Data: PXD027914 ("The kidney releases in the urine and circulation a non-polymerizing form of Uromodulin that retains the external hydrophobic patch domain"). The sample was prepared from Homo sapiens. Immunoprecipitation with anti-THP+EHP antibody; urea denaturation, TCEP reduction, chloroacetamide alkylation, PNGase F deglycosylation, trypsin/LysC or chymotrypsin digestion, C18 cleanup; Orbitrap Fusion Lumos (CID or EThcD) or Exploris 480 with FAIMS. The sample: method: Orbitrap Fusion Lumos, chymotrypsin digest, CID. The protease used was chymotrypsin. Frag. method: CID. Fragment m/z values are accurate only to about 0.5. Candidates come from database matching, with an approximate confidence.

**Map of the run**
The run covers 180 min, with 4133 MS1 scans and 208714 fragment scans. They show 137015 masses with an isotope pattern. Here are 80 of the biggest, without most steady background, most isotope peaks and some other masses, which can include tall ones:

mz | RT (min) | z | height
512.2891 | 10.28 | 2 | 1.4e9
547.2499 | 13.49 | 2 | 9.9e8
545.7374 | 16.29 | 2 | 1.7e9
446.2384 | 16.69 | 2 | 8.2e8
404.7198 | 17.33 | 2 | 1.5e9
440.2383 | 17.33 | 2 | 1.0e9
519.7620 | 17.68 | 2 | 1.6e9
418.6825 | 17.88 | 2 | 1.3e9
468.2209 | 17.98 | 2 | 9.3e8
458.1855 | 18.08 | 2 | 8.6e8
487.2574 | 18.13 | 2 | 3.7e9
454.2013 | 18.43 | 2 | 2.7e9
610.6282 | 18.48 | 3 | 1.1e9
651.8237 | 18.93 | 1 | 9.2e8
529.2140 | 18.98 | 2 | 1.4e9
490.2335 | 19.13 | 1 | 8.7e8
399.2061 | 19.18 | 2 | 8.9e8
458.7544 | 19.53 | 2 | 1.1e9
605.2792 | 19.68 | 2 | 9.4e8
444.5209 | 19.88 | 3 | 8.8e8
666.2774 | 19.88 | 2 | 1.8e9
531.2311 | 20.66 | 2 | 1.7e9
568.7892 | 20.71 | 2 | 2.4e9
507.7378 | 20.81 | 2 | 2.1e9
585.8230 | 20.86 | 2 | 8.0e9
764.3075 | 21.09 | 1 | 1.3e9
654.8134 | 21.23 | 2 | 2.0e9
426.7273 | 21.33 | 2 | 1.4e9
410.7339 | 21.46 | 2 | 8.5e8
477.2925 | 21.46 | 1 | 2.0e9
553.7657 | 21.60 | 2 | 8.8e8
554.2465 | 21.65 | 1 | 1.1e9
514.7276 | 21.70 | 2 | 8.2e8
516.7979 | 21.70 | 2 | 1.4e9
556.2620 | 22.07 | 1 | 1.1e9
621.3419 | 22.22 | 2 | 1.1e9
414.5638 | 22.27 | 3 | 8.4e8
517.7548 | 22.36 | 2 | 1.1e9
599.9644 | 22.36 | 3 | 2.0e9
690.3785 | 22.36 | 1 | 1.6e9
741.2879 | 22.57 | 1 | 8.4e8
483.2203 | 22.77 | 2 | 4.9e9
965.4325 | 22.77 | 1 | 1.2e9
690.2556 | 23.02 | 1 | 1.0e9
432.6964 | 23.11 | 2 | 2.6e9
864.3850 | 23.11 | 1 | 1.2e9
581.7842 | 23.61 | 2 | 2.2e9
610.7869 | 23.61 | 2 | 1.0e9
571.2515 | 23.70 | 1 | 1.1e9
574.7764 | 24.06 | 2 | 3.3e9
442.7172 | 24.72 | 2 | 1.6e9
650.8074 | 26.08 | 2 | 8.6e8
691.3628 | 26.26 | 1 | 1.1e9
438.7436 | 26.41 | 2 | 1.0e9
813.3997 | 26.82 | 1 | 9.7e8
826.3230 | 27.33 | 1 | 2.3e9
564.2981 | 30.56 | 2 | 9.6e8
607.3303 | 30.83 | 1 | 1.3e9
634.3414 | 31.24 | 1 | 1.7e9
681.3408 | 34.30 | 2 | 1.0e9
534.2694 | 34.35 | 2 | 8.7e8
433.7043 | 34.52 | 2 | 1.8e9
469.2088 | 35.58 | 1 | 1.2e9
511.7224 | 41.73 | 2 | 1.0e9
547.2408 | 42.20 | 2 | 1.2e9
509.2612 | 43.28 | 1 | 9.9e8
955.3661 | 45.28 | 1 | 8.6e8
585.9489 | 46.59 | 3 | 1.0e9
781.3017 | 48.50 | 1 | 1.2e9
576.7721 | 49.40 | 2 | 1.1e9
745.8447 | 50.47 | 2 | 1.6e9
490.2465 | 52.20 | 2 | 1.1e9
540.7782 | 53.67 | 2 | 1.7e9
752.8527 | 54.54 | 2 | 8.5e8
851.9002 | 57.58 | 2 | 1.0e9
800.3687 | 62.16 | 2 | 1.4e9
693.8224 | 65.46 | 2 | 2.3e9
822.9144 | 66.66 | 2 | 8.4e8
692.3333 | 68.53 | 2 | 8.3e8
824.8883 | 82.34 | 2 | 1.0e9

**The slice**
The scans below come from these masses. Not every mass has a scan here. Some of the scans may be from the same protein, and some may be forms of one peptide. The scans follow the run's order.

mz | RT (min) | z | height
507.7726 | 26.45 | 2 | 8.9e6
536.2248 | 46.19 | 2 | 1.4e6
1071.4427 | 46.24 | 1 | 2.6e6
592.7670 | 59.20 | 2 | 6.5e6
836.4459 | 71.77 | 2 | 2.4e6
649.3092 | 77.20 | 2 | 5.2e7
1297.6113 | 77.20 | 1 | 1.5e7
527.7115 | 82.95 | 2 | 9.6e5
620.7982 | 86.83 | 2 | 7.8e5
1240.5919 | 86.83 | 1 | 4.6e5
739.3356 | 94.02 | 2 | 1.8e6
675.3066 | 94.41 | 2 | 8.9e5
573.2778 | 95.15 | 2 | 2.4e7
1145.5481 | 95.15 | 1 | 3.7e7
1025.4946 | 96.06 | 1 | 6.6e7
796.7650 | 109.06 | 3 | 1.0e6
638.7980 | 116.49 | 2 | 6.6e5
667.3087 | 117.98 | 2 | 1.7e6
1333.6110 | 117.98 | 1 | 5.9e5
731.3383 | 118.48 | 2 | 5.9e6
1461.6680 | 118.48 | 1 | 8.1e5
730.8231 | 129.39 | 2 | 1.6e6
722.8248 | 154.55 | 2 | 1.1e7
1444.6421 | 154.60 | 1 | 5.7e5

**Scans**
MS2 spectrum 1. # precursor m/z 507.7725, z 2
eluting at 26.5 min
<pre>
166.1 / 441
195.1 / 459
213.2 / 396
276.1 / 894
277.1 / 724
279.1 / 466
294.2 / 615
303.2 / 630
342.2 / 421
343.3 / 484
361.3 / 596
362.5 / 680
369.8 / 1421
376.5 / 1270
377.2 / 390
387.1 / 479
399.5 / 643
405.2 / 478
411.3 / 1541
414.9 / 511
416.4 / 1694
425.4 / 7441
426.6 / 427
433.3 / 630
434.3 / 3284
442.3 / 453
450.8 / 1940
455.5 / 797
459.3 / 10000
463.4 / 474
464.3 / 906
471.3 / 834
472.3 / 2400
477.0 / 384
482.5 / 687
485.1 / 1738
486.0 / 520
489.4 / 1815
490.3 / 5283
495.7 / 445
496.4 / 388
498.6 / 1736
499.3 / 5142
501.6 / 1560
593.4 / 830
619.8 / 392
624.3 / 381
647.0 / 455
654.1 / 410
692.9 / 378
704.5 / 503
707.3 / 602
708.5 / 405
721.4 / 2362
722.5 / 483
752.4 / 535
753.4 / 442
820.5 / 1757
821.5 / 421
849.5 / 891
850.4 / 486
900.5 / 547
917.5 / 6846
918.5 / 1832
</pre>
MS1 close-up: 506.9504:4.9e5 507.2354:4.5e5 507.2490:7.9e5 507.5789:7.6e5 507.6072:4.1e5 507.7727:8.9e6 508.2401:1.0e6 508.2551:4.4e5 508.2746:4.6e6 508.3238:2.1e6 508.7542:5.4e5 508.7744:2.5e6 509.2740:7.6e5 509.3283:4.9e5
Annotation: 166.1 y(1), 294.2 y(2), 707.3 y(5), 820.5 y(6), 917.5 y(7), 459.3 y(7) 2+, 195.1 b(2), 464.3 b(4), 593.4 b(5), 721.4 b(6), 849.5 b(7), 425.4 b(7) 2+, 276.1 y(2)-H2O, 405.2 y(3)-NH3, 900.5 y(7)-NH3, 704.5 b(6)-NH3, 722.5 b(6) isotope, 850.4 b(7) isotope, 918.5 y(7) isotope
Proposed peptide: PPLREQQF
Confidence in the match: very high, 99%

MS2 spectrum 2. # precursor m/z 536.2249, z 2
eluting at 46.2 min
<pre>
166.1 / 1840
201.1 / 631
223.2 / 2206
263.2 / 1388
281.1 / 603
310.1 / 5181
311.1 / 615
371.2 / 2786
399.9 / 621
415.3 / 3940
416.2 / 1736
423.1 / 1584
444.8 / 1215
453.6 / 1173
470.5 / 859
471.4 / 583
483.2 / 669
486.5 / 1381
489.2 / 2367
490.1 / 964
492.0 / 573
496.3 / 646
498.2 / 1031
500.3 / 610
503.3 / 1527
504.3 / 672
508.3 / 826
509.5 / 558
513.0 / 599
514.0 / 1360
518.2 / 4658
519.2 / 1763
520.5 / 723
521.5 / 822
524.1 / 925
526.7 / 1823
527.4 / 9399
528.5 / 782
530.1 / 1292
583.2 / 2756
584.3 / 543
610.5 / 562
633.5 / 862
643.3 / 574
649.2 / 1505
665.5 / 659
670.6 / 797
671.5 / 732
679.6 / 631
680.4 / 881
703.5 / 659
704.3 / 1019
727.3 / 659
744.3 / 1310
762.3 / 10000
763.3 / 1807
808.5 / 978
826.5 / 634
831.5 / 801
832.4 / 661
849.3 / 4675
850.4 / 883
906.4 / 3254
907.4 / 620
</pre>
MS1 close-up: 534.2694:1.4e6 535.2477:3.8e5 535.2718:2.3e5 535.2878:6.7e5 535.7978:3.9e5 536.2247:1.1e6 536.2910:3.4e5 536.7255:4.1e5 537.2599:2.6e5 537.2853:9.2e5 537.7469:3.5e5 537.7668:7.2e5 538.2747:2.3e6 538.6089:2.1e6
Annotation: 166.1 y(1), 223.2 y(2), 310.1 y(3), 423.1 y(4), 583.2 y(5), 727.3 y(7), 489.2 b(5), 649.2 b(6), 762.3 b(7), 849.3 b(8), 906.4 b(9), 744.3 b(7)-H2O, 527.4 precursor-H2O 2+, 490.1 b(5) isotope, 584.3 y(5) isotope, 763.3 b(7) isotope, 850.4 b(8) isotope, 907.4 b(9) isotope
Proposed peptide: QSEGSC(+57.02)ISGF
Confidence in the match: very high, 99%

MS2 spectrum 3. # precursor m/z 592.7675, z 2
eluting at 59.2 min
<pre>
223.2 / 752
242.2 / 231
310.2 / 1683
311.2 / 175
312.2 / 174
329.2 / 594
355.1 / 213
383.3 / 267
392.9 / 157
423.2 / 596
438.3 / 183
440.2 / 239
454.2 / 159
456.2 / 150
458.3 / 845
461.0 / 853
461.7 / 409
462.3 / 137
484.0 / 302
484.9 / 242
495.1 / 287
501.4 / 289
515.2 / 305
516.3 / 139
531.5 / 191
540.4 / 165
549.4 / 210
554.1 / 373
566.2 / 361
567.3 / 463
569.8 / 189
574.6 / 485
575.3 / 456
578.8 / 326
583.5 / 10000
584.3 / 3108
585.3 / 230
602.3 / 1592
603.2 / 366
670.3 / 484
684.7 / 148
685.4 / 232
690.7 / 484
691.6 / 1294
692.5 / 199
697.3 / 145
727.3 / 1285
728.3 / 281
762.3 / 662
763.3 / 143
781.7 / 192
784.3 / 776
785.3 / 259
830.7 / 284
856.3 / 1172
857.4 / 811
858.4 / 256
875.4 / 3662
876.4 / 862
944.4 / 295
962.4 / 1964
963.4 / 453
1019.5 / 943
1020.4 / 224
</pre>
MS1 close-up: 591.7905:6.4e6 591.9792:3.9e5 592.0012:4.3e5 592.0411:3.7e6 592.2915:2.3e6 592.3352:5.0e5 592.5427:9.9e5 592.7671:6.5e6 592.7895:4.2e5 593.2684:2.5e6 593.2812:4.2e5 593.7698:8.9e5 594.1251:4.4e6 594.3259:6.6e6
Relative to scan 2, this peptide measures about 113.09 Da heavier. The peaks in common include scan 2's y(2), y(3), y(4) and y(7). Shifted by that mass: scan 2's b(5) to 602.3 (b(6) here), b(6) to 762.3 (b(7) here), b(7) to 875.4 (b(8) here), b(8) to 962.4 (b(9) here), b(9) to 1019.5 (b(10) here).
Annotation: 223.2 y(2), 310.2 y(3), 423.2 y(4), 670.3 y(6), 727.3 y(7), 856.3 y(8), 242.2 b(2), 329.2 b(3), 458.3 b(4), 515.2 b(5), 602.3 b(6), 762.3 b(7), 875.4 b(8), 962.4 b(9), 1019.5 b(10), 440.2 b(4)-H2O, 944.4 b(9)-H2O, 516.3 b(5) isotope, 603.2 b(6) isotope, 728.3 y(7) isotope, 763.3 b(7) isotope, 876.4 b(8) isotope, 963.4 b(9) isotope, 1020.4 b(10) isotope
Proposed peptide: LQSEGSC(+57.02)ISGF
Confidence in the match: very high, 99%

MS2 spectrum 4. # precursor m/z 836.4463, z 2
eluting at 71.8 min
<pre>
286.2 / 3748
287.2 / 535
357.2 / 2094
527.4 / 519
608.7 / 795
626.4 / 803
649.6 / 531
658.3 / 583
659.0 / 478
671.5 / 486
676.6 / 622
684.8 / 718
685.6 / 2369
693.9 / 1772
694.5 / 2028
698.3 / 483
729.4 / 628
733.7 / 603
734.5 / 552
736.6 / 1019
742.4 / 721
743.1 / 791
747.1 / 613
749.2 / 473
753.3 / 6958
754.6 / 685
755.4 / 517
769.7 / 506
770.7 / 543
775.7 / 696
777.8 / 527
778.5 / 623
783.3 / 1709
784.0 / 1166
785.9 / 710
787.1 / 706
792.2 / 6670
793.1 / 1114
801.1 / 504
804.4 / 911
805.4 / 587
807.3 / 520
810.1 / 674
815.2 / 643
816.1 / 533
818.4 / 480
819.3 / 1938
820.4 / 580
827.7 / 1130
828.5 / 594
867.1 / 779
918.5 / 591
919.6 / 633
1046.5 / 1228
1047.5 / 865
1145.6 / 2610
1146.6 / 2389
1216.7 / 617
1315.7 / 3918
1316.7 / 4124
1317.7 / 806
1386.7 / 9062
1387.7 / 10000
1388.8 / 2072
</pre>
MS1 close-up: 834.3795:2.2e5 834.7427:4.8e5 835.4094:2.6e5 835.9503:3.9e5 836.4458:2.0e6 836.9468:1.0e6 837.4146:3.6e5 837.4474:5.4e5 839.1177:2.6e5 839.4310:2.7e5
Annotation: 286.2 y(3), 357.2 y(4), 527.4 y(6), 626.4 y(7), 736.6 y(14) 2+, 785.9 y(15) 2+, 804.4 b(7), 918.5 b(8), 1046.5 b(9), 1145.6 b(10), 1315.7 b(12), 1386.7 b(13), 693.9 b(13) 2+, 792.2 b(15) 2+, 827.7 precursor-H2O 2+, 805.4 b(7) isotope, 1047.5 b(9) isotope, 1146.6 b(10) isotope
Proposed peptide: TVFDRANNQVGLAPVA
Confidence in the match: very high, 99%

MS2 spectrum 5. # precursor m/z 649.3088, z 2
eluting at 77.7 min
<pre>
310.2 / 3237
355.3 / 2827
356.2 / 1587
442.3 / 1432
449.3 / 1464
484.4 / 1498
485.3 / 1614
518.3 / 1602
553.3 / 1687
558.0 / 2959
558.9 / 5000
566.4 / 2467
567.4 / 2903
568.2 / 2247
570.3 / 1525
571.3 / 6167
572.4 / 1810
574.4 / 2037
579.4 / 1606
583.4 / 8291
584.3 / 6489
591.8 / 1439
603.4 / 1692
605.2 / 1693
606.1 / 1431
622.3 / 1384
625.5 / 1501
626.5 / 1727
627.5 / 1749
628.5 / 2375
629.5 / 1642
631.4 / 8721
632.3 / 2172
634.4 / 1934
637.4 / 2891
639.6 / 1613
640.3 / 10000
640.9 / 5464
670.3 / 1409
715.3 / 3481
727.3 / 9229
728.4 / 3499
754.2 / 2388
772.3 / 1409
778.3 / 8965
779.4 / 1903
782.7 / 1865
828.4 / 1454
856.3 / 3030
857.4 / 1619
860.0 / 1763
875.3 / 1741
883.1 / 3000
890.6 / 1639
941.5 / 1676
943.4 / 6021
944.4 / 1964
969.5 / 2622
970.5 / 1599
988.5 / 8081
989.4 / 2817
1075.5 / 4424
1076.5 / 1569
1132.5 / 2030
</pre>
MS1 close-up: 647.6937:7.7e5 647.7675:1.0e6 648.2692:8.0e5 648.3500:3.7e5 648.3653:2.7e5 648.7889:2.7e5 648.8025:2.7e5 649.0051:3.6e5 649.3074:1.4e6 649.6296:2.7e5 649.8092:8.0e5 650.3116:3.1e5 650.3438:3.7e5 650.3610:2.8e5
Against scan 3, the neutral mass is about 113.08 Da heavier. Recurring here: scan 3's y(3), y(6), y(7) and y(8). Moved by the same mass: scan 3's b(2) to 355.3 (b(3) here), b(3) to 442.3 (b(4) here), b(4) to 571.3 (b(5) here), b(5) to 628.5 (b(6) here), b(6) to 715.3 (b(7) here).
Annotation: 310.2 y(3), 583.4 y(5), 670.3 y(6), 727.3 y(7), 856.3 y(8), 943.4 y(9), 355.3 b(3), 442.3 b(4), 571.3 b(5), 628.5 b(6), 715.3 b(7), 875.3 b(8), 988.5 b(9), 1075.5 b(10), 1132.5 b(11), 553.3 b(5)-H2O, 640.3 precursor-H2O 2+, 572.4 b(5) isotope, 728.4 y(7) isotope, 944.4 y(9) isotope, 989.4 b(9) isotope, 1076.5 b(10) isotope
Proposed peptide: ILQSEGSC(+57.02)ISGF
Confidence in the match: very high, 99%

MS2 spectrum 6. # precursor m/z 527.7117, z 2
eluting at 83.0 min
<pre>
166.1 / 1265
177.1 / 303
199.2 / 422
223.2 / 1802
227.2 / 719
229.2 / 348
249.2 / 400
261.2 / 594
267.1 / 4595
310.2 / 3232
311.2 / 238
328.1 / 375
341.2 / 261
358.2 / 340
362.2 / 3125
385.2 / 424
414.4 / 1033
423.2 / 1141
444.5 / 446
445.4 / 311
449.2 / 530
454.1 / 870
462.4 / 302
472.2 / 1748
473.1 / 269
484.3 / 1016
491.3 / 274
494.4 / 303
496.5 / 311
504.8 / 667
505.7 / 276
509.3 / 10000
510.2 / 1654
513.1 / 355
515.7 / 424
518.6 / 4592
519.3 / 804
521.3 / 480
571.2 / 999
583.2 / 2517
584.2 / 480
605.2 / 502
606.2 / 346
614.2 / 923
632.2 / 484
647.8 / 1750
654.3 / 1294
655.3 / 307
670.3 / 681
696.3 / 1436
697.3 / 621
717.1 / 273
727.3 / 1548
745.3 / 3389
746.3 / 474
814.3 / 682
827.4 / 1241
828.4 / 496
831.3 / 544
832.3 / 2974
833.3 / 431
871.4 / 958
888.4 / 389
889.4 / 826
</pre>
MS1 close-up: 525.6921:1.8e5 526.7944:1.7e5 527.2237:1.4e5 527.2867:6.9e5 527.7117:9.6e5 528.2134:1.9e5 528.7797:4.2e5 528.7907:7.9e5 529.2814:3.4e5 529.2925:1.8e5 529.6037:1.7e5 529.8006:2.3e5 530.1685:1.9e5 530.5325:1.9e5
Relative to scan 2, the neutral mass is about 17.03 Da lighter. Recurring here: that scan's y(1), y(2), y(3), y(4) and y(5). Moved by the same mass: that scan's b(5) to 472.2, b(6) to 632.2, b(7) to 745.3, b(8) to 832.3, b(9) to 889.4.
Annotation: 166.1 y(1), 223.2 y(2), 310.2 y(3), 423.2 y(4), 583.2 y(5), 670.3 y(6), 199.2 b(2), 328.1 b(3), 385.2 b(4), 472.2 b(5), 632.2 b(6), 745.3 b(7), 832.3 b(8), 889.4 b(9), 454.1 b(5)-H2O, 614.2 b(6)-H2O, 814.3 b(8)-H2O, 871.4 b(9)-H2O, 727.3 y(7) or b(7)-H2O, 518.6 precursor-H2O 2+, 473.1 b(5) isotope, 584.2 y(5) isotope, 746.3 b(7) isotope, 833.3 b(8) isotope
Proposed peptide: (-17.03)-QSEGSC(+57.02)ISGF
Confidence in the match: very high, 99%

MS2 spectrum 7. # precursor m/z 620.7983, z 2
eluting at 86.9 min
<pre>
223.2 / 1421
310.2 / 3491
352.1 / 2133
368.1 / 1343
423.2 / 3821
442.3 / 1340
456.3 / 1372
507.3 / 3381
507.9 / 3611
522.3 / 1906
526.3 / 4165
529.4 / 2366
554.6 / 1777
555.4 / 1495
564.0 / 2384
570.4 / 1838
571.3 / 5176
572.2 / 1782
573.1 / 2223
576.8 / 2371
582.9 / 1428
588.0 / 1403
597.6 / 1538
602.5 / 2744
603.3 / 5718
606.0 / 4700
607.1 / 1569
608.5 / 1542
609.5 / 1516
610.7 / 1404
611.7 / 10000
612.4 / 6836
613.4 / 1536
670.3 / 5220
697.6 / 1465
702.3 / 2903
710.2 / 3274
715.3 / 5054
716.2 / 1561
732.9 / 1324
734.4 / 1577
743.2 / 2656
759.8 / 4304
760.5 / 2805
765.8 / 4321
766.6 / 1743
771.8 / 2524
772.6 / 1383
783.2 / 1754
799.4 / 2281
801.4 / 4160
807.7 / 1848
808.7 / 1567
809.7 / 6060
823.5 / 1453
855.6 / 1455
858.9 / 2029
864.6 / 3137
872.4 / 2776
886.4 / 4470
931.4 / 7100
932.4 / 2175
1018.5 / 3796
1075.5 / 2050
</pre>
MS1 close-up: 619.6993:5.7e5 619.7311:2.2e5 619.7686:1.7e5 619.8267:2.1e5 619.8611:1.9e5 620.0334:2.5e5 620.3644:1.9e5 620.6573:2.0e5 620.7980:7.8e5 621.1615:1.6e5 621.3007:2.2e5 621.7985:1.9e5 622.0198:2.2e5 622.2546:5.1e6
Relative to scan 5, this peptide measures about 57.02 Da lighter. Recurring here: scan 5's b(4), b(5), b(7) and y(3). Shifted by that mass: scan 5's b(9) to 931.4, b(10) to 1018.5, b(11) to 1075.5, y(5) to 526.3, y(7) to 670.3.
Annotation: 223.2 y(2), 310.2 y(3), 423.2 y(4), 526.3 y(5), 670.3 y(7), 799.4 y(8), 886.4 y(9), 442.3 b(4), 571.3 b(5), 715.3 b(7), 931.4 b(9), 1018.5 b(10), 1075.5 b(11), 611.7 precursor-H2O 2+, 572.2 b(5) isotope, 716.2 b(7) isotope, 932.4 b(9) isotope
Proposed peptide: ILQSEGSCISGF
Confidence in the match: very high, 99%

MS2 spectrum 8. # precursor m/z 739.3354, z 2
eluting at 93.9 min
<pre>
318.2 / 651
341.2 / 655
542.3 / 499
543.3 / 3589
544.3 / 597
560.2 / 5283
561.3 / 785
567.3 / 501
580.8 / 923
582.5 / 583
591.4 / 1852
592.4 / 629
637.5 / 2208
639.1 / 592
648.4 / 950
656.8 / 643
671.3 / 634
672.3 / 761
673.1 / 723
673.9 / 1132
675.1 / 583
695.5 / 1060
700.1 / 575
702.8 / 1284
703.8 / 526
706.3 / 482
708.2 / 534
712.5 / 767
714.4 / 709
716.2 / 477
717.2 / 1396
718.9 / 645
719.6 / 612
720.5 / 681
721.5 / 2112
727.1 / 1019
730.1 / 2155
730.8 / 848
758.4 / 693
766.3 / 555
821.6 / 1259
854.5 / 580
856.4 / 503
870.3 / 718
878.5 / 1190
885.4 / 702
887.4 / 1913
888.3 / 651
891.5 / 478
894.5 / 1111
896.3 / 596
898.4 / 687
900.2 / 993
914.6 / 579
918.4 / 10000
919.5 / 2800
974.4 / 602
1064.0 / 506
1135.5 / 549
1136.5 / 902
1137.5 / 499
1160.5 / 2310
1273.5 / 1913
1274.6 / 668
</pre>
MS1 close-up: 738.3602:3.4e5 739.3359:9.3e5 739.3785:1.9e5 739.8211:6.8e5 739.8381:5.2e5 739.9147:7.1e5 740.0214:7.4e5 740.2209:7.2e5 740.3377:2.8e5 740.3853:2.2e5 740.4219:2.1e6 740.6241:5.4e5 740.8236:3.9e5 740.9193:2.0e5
Annotation: 318.2 y(2), 591.4 y(5), 720.5 y(6), 918.4 y(8), 560.2 b(5), 758.4 b(7), 887.4 b(8), 974.4 b(9), 1160.5 b(11), 1273.5 b(12), 542.3 b(5)-H2O, 543.3 b(5)-NH3, 870.3 b(8)-NH3, 544.3 b(5)-NH3 isotope, 561.3 b(5) isotope, 592.4 y(5) isotope, 888.3 b(8) isotope, 919.5 y(8) isotope
Proposed peptide: QGM(+15.99)NLPTESGELW
Confidence in the match: very high, 99%

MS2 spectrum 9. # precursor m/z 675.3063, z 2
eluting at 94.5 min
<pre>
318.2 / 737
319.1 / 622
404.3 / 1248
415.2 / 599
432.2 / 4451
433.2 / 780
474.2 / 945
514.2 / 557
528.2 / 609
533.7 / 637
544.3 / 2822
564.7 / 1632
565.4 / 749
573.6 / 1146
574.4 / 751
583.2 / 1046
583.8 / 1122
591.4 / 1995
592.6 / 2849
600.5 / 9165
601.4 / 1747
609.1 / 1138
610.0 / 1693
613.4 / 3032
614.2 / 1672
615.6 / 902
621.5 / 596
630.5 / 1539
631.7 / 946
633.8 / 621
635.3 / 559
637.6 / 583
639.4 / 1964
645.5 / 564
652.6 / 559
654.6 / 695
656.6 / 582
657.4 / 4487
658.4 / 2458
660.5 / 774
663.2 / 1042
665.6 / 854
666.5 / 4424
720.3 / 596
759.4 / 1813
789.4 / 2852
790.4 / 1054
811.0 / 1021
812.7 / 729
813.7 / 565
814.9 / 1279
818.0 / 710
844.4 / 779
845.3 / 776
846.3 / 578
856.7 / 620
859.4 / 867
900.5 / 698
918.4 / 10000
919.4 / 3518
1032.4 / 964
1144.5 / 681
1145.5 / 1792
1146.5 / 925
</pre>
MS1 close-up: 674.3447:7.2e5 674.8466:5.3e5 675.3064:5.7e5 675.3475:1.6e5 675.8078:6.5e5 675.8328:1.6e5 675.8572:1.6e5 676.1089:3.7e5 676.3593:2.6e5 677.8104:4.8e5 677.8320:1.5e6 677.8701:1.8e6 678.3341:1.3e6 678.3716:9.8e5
Compared with scan 8, this peptide measures about 128.06 Da lighter. Shared peaks include scan 8's y(2), y(5), y(6) and y(8). Moved by the same mass: that scan's b(5) to 432.2 (b(4) here), b(8) to 759.4 (b(7) here), b(11) to 1032.4 (b(10) here).
Annotation: 318.2 y(2), 591.4 y(5), 720.3 y(6), 918.4 y(8), 319.1 b(3), 432.2 b(4), 759.4 b(7), 1032.4 b(10), 900.5 y(8)-H2O, 415.2 b(4)-NH3, 404.3 a(4), 1145.5 y(10) or b(11), 666.5 precursor-H2O 2+, 433.2 b(4) isotope, 919.4 y(8) isotope
Proposed peptide: GM(+15.99)NLPTESGELW
Confidence in the match: very high, 99%

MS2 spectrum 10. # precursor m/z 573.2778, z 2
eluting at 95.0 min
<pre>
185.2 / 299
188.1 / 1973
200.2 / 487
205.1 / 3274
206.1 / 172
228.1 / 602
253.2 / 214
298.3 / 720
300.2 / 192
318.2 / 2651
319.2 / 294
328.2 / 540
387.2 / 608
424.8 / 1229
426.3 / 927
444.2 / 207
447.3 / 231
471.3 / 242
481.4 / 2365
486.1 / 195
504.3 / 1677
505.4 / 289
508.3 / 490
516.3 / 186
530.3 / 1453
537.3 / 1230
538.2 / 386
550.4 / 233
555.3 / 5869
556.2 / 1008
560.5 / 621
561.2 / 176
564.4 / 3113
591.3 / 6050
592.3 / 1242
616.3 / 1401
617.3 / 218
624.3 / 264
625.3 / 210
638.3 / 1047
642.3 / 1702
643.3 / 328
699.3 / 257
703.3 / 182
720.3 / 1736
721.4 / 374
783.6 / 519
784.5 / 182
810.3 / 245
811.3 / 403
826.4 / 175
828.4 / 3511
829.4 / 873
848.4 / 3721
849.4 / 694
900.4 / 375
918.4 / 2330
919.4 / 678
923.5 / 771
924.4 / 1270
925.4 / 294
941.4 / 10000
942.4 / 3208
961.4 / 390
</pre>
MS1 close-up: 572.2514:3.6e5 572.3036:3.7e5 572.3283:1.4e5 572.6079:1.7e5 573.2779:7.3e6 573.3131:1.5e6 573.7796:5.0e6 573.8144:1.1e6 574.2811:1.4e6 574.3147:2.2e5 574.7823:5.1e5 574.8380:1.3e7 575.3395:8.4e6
Against scan 9, the neutral mass is about 204.06 Da lighter. Recurring here: scan 9's y(2), y(5), y(6) and y(8). Shifted by that mass: scan 9's b(4) to 228.1 (b(2) here), b(7) to 555.3 (b(5) here), b(10) to 828.4 (b(8) here).
Annotation: 205.1 y(1), 318.2 y(2), 447.3 y(3), 504.3 y(4), 591.3 y(5), 720.3 y(6), 918.4 y(8), 228.1 b(2), 426.3 b(4), 555.3 b(5), 642.3 b(6), 699.3 b(7), 828.4 b(8), 941.4 b(9), 188.1 y(1)-NH3, 300.2 y(2)-H2O, 900.4 y(8)-H2O, 537.3 b(5)-H2O, 624.3 b(6)-H2O, 810.3 b(8)-H2O, 811.3 b(8)-NH3, 923.5 b(9)-H2O, 924.4 b(9)-NH3, 200.2 a(2), 564.4 precursor-H2O 2+, 505.4 y(4) isotope, 556.2 b(5) isotope, 592.3 y(5) isotope, 643.3 b(6) isotope, 721.4 y(6) isotope, 829.4 b(8) isotope, 919.4 y(8) isotope, 925.4 b(9)-NH3 isotope, 942.4 b(9) isotope
Proposed peptide: NLPTESGELW
Confidence in the match: very high, 99%

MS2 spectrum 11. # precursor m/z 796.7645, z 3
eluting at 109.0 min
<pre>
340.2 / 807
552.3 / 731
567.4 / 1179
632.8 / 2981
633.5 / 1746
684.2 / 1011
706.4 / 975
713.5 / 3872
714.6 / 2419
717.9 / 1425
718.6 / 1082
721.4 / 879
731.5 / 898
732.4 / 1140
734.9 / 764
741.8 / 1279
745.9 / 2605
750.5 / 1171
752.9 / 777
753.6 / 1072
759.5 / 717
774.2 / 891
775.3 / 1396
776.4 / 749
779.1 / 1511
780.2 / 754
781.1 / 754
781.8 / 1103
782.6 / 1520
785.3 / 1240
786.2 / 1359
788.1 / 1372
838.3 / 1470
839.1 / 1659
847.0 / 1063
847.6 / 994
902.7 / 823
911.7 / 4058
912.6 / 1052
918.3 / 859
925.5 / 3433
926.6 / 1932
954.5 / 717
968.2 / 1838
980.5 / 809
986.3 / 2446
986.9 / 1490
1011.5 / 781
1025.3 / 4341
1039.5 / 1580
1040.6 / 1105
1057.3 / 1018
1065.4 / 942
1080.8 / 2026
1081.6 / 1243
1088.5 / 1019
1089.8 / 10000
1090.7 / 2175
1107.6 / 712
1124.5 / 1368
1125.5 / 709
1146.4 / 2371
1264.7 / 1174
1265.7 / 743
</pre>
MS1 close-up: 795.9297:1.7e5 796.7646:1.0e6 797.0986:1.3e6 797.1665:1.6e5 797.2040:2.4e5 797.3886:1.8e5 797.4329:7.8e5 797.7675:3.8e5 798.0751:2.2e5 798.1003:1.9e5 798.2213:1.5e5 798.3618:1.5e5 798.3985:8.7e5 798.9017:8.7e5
Annotation: 713.5 y(6), 925.5 y(8), 1039.5 y(9), 1264.7 y(11), 632.8 y(11) 2+, 717.9 y(13) 2+, 782.6 y(14) 2+, 847.0 y(15) 2+, 911.7 y(16) 2+, 968.2 y(17) 2+, 1025.3 y(18) 2+, 1089.8 y(19) 2+, 1146.4 y(20) 2+, 340.2 b(3), 567.4 b(5), 954.5 b(8), 1011.5 b(9), 1124.5 b(10), 732.4 b(13) 2+, 781.1 b(14) 2+, 1065.4 b(19) 2+, 1107.6 b(10)-NH3, 926.6 y(8) isotope, 1040.6 y(9) isotope, 1125.5 b(10) isotope, 1265.7 y(11) isotope
Proposed peptide: PLENLEEEGLPKNPDLRIAQL
Confidence in the match: very high, 99%

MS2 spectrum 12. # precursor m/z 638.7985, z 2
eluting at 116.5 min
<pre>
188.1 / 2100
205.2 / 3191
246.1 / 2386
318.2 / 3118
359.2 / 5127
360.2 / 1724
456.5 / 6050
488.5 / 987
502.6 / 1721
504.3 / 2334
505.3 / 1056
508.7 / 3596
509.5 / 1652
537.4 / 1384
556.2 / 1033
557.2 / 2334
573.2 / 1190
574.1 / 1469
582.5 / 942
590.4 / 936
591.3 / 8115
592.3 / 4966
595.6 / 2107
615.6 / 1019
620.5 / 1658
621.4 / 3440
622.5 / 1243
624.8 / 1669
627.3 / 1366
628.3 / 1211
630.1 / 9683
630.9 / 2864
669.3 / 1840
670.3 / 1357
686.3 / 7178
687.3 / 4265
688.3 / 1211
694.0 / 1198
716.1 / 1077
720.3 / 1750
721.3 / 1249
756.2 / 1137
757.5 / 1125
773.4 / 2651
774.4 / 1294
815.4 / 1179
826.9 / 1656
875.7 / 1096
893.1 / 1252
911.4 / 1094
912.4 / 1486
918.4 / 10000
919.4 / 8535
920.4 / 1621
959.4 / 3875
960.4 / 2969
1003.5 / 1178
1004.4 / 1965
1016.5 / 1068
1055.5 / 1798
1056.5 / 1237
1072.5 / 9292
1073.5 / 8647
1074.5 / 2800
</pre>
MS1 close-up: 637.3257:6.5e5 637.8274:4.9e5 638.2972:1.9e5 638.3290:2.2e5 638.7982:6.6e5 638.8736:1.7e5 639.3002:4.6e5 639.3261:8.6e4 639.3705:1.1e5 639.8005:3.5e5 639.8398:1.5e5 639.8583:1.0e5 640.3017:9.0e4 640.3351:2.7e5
Against scan 10, this peptide measures about 131.04 Da heavier. The peaks in common include that scan's y(1), y(2), y(4), y(5), y(6) and y(8). Shifted by that mass: that scan's b(2) to 359.2 (b(3) here), b(4) to 557.2 (b(5) here), b(5) to 686.3 (b(6) here), b(6) to 773.4 (b(7) here), b(8) to 959.4 (b(9) here).
Annotation: 205.2 y(1), 318.2 y(2), 504.3 y(4), 591.3 y(5), 720.3 y(6), 918.4 y(8), 246.1 b(2), 359.2 b(3), 557.2 b(5), 686.3 b(6), 773.4 b(7), 959.4 b(9), 1072.5 b(10), 669.3 b(6)-NH3, 1055.5 b(10)-NH3, 630.1 precursor-H2O 2+, 360.2 b(3) isotope, 505.3 y(4) isotope, 774.4 b(7) isotope, 960.4 b(9) isotope, 1056.5 b(10)-NH3 isotope
Proposed peptide: MNLPTESGELW
Confidence in the match: very high, 99%

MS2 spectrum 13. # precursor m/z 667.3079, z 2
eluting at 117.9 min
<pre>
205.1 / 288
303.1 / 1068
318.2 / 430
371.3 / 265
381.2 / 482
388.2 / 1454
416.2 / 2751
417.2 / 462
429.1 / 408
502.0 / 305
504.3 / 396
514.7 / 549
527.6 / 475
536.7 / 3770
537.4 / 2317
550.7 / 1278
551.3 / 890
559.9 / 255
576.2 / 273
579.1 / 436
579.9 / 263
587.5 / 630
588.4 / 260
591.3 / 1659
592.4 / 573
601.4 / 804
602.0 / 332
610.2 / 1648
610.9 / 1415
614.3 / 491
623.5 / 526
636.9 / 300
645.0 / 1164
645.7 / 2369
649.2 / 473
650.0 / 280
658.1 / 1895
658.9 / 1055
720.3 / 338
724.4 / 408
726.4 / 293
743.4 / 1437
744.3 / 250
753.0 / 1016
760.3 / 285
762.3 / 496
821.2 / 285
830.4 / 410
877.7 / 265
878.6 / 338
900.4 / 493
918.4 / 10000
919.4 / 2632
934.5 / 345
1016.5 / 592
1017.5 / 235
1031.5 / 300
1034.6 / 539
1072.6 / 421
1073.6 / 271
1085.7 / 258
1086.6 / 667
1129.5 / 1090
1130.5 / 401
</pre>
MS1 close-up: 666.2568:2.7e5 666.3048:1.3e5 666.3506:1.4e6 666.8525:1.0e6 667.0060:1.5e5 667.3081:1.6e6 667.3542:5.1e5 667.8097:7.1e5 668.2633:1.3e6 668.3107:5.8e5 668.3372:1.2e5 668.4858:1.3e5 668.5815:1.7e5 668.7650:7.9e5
Compared with scan 9, this peptide measures about 16.00 Da lighter. Recurring here: that scan's y(2), y(5), y(6) and y(8). Moved by the same mass: that scan's b(3) to 303.1, b(4) to 416.2, b(7) to 743.4, b(10) to 1016.5.
Annotation: 205.1 y(1), 318.2 y(2), 504.3 y(4), 591.3 y(5), 720.3 y(6), 918.4 y(8), 1031.5 y(9), 303.1 b(3), 416.2 b(4), 614.3 b(6), 743.4 b(7), 830.4 b(8), 1016.5 b(10), 1129.5 b(11), 900.4 y(8)-H2O, 726.4 b(7)-NH3, 388.2 a(4), 658.1 precursor-H2O 2+, 417.2 b(4) isotope, 592.4 y(5) isotope, 744.3 b(7) isotope, 919.4 y(8) isotope, 1017.5 b(10) isotope, 1130.5 b(11) isotope
Proposed peptide: GMNLPTESGELW
Confidence in the match: very high, 99%

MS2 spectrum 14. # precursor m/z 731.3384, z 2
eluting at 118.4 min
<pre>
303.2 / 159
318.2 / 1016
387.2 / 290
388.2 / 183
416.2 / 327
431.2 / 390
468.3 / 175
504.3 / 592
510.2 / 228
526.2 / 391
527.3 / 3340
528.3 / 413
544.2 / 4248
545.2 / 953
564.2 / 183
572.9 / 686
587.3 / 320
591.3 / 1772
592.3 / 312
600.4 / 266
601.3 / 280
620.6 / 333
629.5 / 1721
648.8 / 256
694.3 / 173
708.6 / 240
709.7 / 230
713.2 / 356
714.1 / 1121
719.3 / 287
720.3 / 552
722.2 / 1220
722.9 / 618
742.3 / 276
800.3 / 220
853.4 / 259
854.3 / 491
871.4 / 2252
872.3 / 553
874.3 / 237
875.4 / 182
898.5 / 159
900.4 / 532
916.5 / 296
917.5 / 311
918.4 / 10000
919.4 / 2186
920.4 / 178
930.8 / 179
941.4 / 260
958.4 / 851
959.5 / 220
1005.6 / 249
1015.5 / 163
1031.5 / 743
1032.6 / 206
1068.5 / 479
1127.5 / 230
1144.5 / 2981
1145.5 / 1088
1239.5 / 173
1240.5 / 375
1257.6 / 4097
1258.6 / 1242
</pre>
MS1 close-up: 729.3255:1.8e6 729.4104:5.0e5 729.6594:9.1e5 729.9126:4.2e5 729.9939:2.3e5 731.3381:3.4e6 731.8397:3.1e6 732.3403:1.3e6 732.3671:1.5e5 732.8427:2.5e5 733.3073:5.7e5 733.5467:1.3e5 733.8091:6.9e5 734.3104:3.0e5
Against scan 8, the neutral mass is about 15.99 Da lighter. Shared peaks include that scan's y(2), y(5), y(6) and y(8). Moved by the same mass: that scan's b(5) to 544.2, b(7) to 742.3, b(8) to 871.4, b(9) to 958.4, b(11) to 1144.5.
Annotation: 318.2 y(2), 504.3 y(4), 591.3 y(5), 720.3 y(6), 918.4 y(8), 1031.5 y(9), 1145.5 y(10), 431.2 b(4), 544.2 b(5), 742.3 b(7), 871.4 b(8), 958.4 b(9), 1015.5 b(10), 1144.5 b(11), 1257.6 b(12), 900.4 y(8)-H2O, 526.2 b(5)-H2O, 527.3 b(5)-NH3, 853.4 b(8)-H2O, 854.3 b(8)-NH3, 941.4 b(9)-NH3, 1239.5 b(12)-H2O, 1240.5 b(12)-NH3, 722.2 precursor-H2O 2+, 528.3 b(5)-NH3 isotope, 545.2 b(5) isotope, 592.3 y(5) isotope, 872.3 b(8) isotope, 919.4 y(8) isotope, 959.5 b(9) isotope, 1032.6 y(9) isotope
Proposed peptide: QGMNLPTESGELW
Confidence in the match: very high, 99%

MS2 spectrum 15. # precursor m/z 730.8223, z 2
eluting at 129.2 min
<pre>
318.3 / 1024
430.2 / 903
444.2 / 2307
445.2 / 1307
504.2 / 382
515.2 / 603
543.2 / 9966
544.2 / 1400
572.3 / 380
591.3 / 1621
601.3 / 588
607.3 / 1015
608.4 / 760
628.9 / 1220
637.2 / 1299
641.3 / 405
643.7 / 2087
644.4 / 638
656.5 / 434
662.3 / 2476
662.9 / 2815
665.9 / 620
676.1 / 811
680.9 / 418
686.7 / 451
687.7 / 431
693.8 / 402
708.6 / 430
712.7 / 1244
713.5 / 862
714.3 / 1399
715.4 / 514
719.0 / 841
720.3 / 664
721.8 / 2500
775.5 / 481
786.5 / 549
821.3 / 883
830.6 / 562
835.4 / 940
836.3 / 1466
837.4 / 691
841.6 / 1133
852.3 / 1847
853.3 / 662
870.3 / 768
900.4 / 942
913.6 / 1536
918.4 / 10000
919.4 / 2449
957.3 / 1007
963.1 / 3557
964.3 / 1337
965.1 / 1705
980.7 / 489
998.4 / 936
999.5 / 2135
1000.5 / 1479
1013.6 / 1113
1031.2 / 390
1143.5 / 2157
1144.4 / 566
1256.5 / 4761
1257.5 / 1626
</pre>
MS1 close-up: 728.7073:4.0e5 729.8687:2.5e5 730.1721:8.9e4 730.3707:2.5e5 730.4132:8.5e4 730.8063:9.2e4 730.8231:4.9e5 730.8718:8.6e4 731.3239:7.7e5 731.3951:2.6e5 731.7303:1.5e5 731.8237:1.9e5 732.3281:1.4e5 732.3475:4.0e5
Compared with scan 8, the neutral mass is about 17.03 Da lighter. The peaks in common include scan 8's y(2), y(5), y(6) and y(8). Shifted by that mass: that scan's b(5) to 543.2, b(8) to 870.3, b(9) to 957.3, b(11) to 1143.5, b(12) to 1256.5.
Annotation: 318.3 y(2), 504.2 y(4), 591.3 y(5), 720.3 y(6), 821.3 y(7), 918.4 y(8), 430.2 b(4), 543.2 b(5), 870.3 b(8), 957.3 b(9), 1143.5 b(11), 1256.5 b(12), 900.4 y(8)-H2O, 852.3 b(8)-H2O, 515.2 a(5), 721.8 precursor-H2O 2+, 544.2 b(5) isotope, 919.4 y(8) isotope, 1144.4 b(11) isotope, 1257.5 b(12) isotope
Proposed peptide: (-17.03)-QGM(+15.99)NLPTESGELW
Confidence in the match: very high, 99%

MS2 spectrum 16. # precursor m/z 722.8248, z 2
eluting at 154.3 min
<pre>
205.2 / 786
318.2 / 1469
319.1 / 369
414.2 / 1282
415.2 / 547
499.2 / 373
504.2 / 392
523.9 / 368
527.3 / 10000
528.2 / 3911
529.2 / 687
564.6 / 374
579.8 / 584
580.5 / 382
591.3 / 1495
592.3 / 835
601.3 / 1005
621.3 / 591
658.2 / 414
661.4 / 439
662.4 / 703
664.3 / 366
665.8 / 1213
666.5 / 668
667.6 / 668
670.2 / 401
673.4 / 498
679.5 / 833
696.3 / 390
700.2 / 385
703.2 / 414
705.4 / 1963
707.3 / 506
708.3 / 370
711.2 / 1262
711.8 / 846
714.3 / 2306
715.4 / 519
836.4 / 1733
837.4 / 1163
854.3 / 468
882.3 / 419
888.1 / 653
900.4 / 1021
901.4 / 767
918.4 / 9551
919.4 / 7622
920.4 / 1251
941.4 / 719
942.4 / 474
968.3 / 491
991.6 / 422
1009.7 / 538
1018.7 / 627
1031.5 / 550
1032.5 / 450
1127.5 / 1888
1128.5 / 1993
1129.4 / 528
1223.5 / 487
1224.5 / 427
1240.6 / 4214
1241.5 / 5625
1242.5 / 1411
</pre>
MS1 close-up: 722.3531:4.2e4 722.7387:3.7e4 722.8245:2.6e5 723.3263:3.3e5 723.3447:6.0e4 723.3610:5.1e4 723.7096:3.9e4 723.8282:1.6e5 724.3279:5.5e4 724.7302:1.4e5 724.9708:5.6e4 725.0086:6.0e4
Against scan 15, the neutral mass is about 16.00 Da lighter. Recurring here: that scan's y(2), y(4), y(5) and y(8). Moved by the same mass: scan 15's b(4) to 414.2, b(5) to 527.3, b(8) to 854.3, b(9) to 941.4, b(11) to 1127.5.
Annotation: 205.2 y(1), 318.2 y(2), 504.2 y(4), 591.3 y(5), 918.4 y(8), 1031.5 y(9), 414.2 b(4), 527.3 b(5), 854.3 b(8), 941.4 b(9), 1127.5 b(11), 1240.6 b(12), 900.4 y(8)-H2O, 1128.5 y(10)-NH3, 707.3 b(7)-H2O, 836.4 b(8)-H2O, 1223.5 b(12)-NH3, 499.2 a(5), 528.2 b(5) isotope, 942.4 b(9) isotope, 1032.5 y(9) isotope, 1129.4 y(10)-NH3 isotope, 1224.5 b(12)-NH3 isotope
Proposed peptide: (-17.03)-QGMNLPTESGELW
Confidence in the match: very high, 99%

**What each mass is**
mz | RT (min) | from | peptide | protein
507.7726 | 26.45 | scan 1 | PPLREQQF | -
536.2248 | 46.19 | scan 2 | QSEGSC(+57.02)ISGF | PGA4 (or a close relative)
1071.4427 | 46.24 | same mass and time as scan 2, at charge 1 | QSEGSC(+57.02)ISGF | PGA4 (or a close relative)
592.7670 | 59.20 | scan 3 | LQSEGSC(+57.02)ISGF | PGA4 (or a close relative)
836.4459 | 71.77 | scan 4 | TVFDRANNQVGLAPVA | PGA4 (or a close relative)
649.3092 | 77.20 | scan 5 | ILQSEGSC(+57.02)ISGF | PGA4 (or a close relative)
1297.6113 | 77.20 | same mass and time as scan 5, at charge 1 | ILQSEGSC(+57.02)ISGF | PGA4 (or a close relative)
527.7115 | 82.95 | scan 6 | (-17.03)-QSEGSC(+57.02)ISGF | PGA4 (or a close relative)
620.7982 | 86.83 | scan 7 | ILQSEGSCISGF | PGA4 (or a close relative)
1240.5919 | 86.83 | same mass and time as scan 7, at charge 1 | ILQSEGSCISGF | PGA4 (or a close relative)
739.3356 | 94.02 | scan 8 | QGM(+15.99)NLPTESGELW | PGA4 (or a close relative)
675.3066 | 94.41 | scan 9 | GM(+15.99)NLPTESGELW | PGA4 (or a close relative)
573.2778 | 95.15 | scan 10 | NLPTESGELW | PGA4 (or a close relative)
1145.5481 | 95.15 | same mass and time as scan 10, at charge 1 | NLPTESGELW | PGA4 (or a close relative)
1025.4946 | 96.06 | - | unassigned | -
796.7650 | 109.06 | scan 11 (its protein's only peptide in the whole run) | PLENLEEEGLPKNPDLRIAQL | PSMD6 (rests on one peptide)
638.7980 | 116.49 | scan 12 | MNLPTESGELW | PGA4 (or a close relative)
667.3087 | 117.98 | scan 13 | GMNLPTESGELW | PGA4 (or a close relative)
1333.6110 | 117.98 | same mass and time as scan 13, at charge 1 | GMNLPTESGELW | PGA4 (or a close relative)
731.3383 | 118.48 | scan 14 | QGMNLPTESGELW | PGA4 (or a close relative)
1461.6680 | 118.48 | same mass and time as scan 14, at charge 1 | QGMNLPTESGELW | PGA4 (or a close relative)
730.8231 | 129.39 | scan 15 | (-17.03)-QGM(+15.99)NLPTESGELW | PGA4 (or a close relative)
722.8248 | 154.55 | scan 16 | (-17.03)-QGMNLPTESGELW | PGA4 (or a close relative)
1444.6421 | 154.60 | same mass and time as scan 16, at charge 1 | (-17.03)-QGMNLPTESGELW | PGA4 (or a close relative)

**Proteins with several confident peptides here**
- Scans 2, 3, 4, 5, 6, 7, 8, 9, 10, 12, 13, 14, 15 and 16: 8 peptides of Pepsin A-4 (PGA4, P0DJD7). These scans cover residues 337-361 and 373-388 of its 388 residues. Each could also come from a close relative.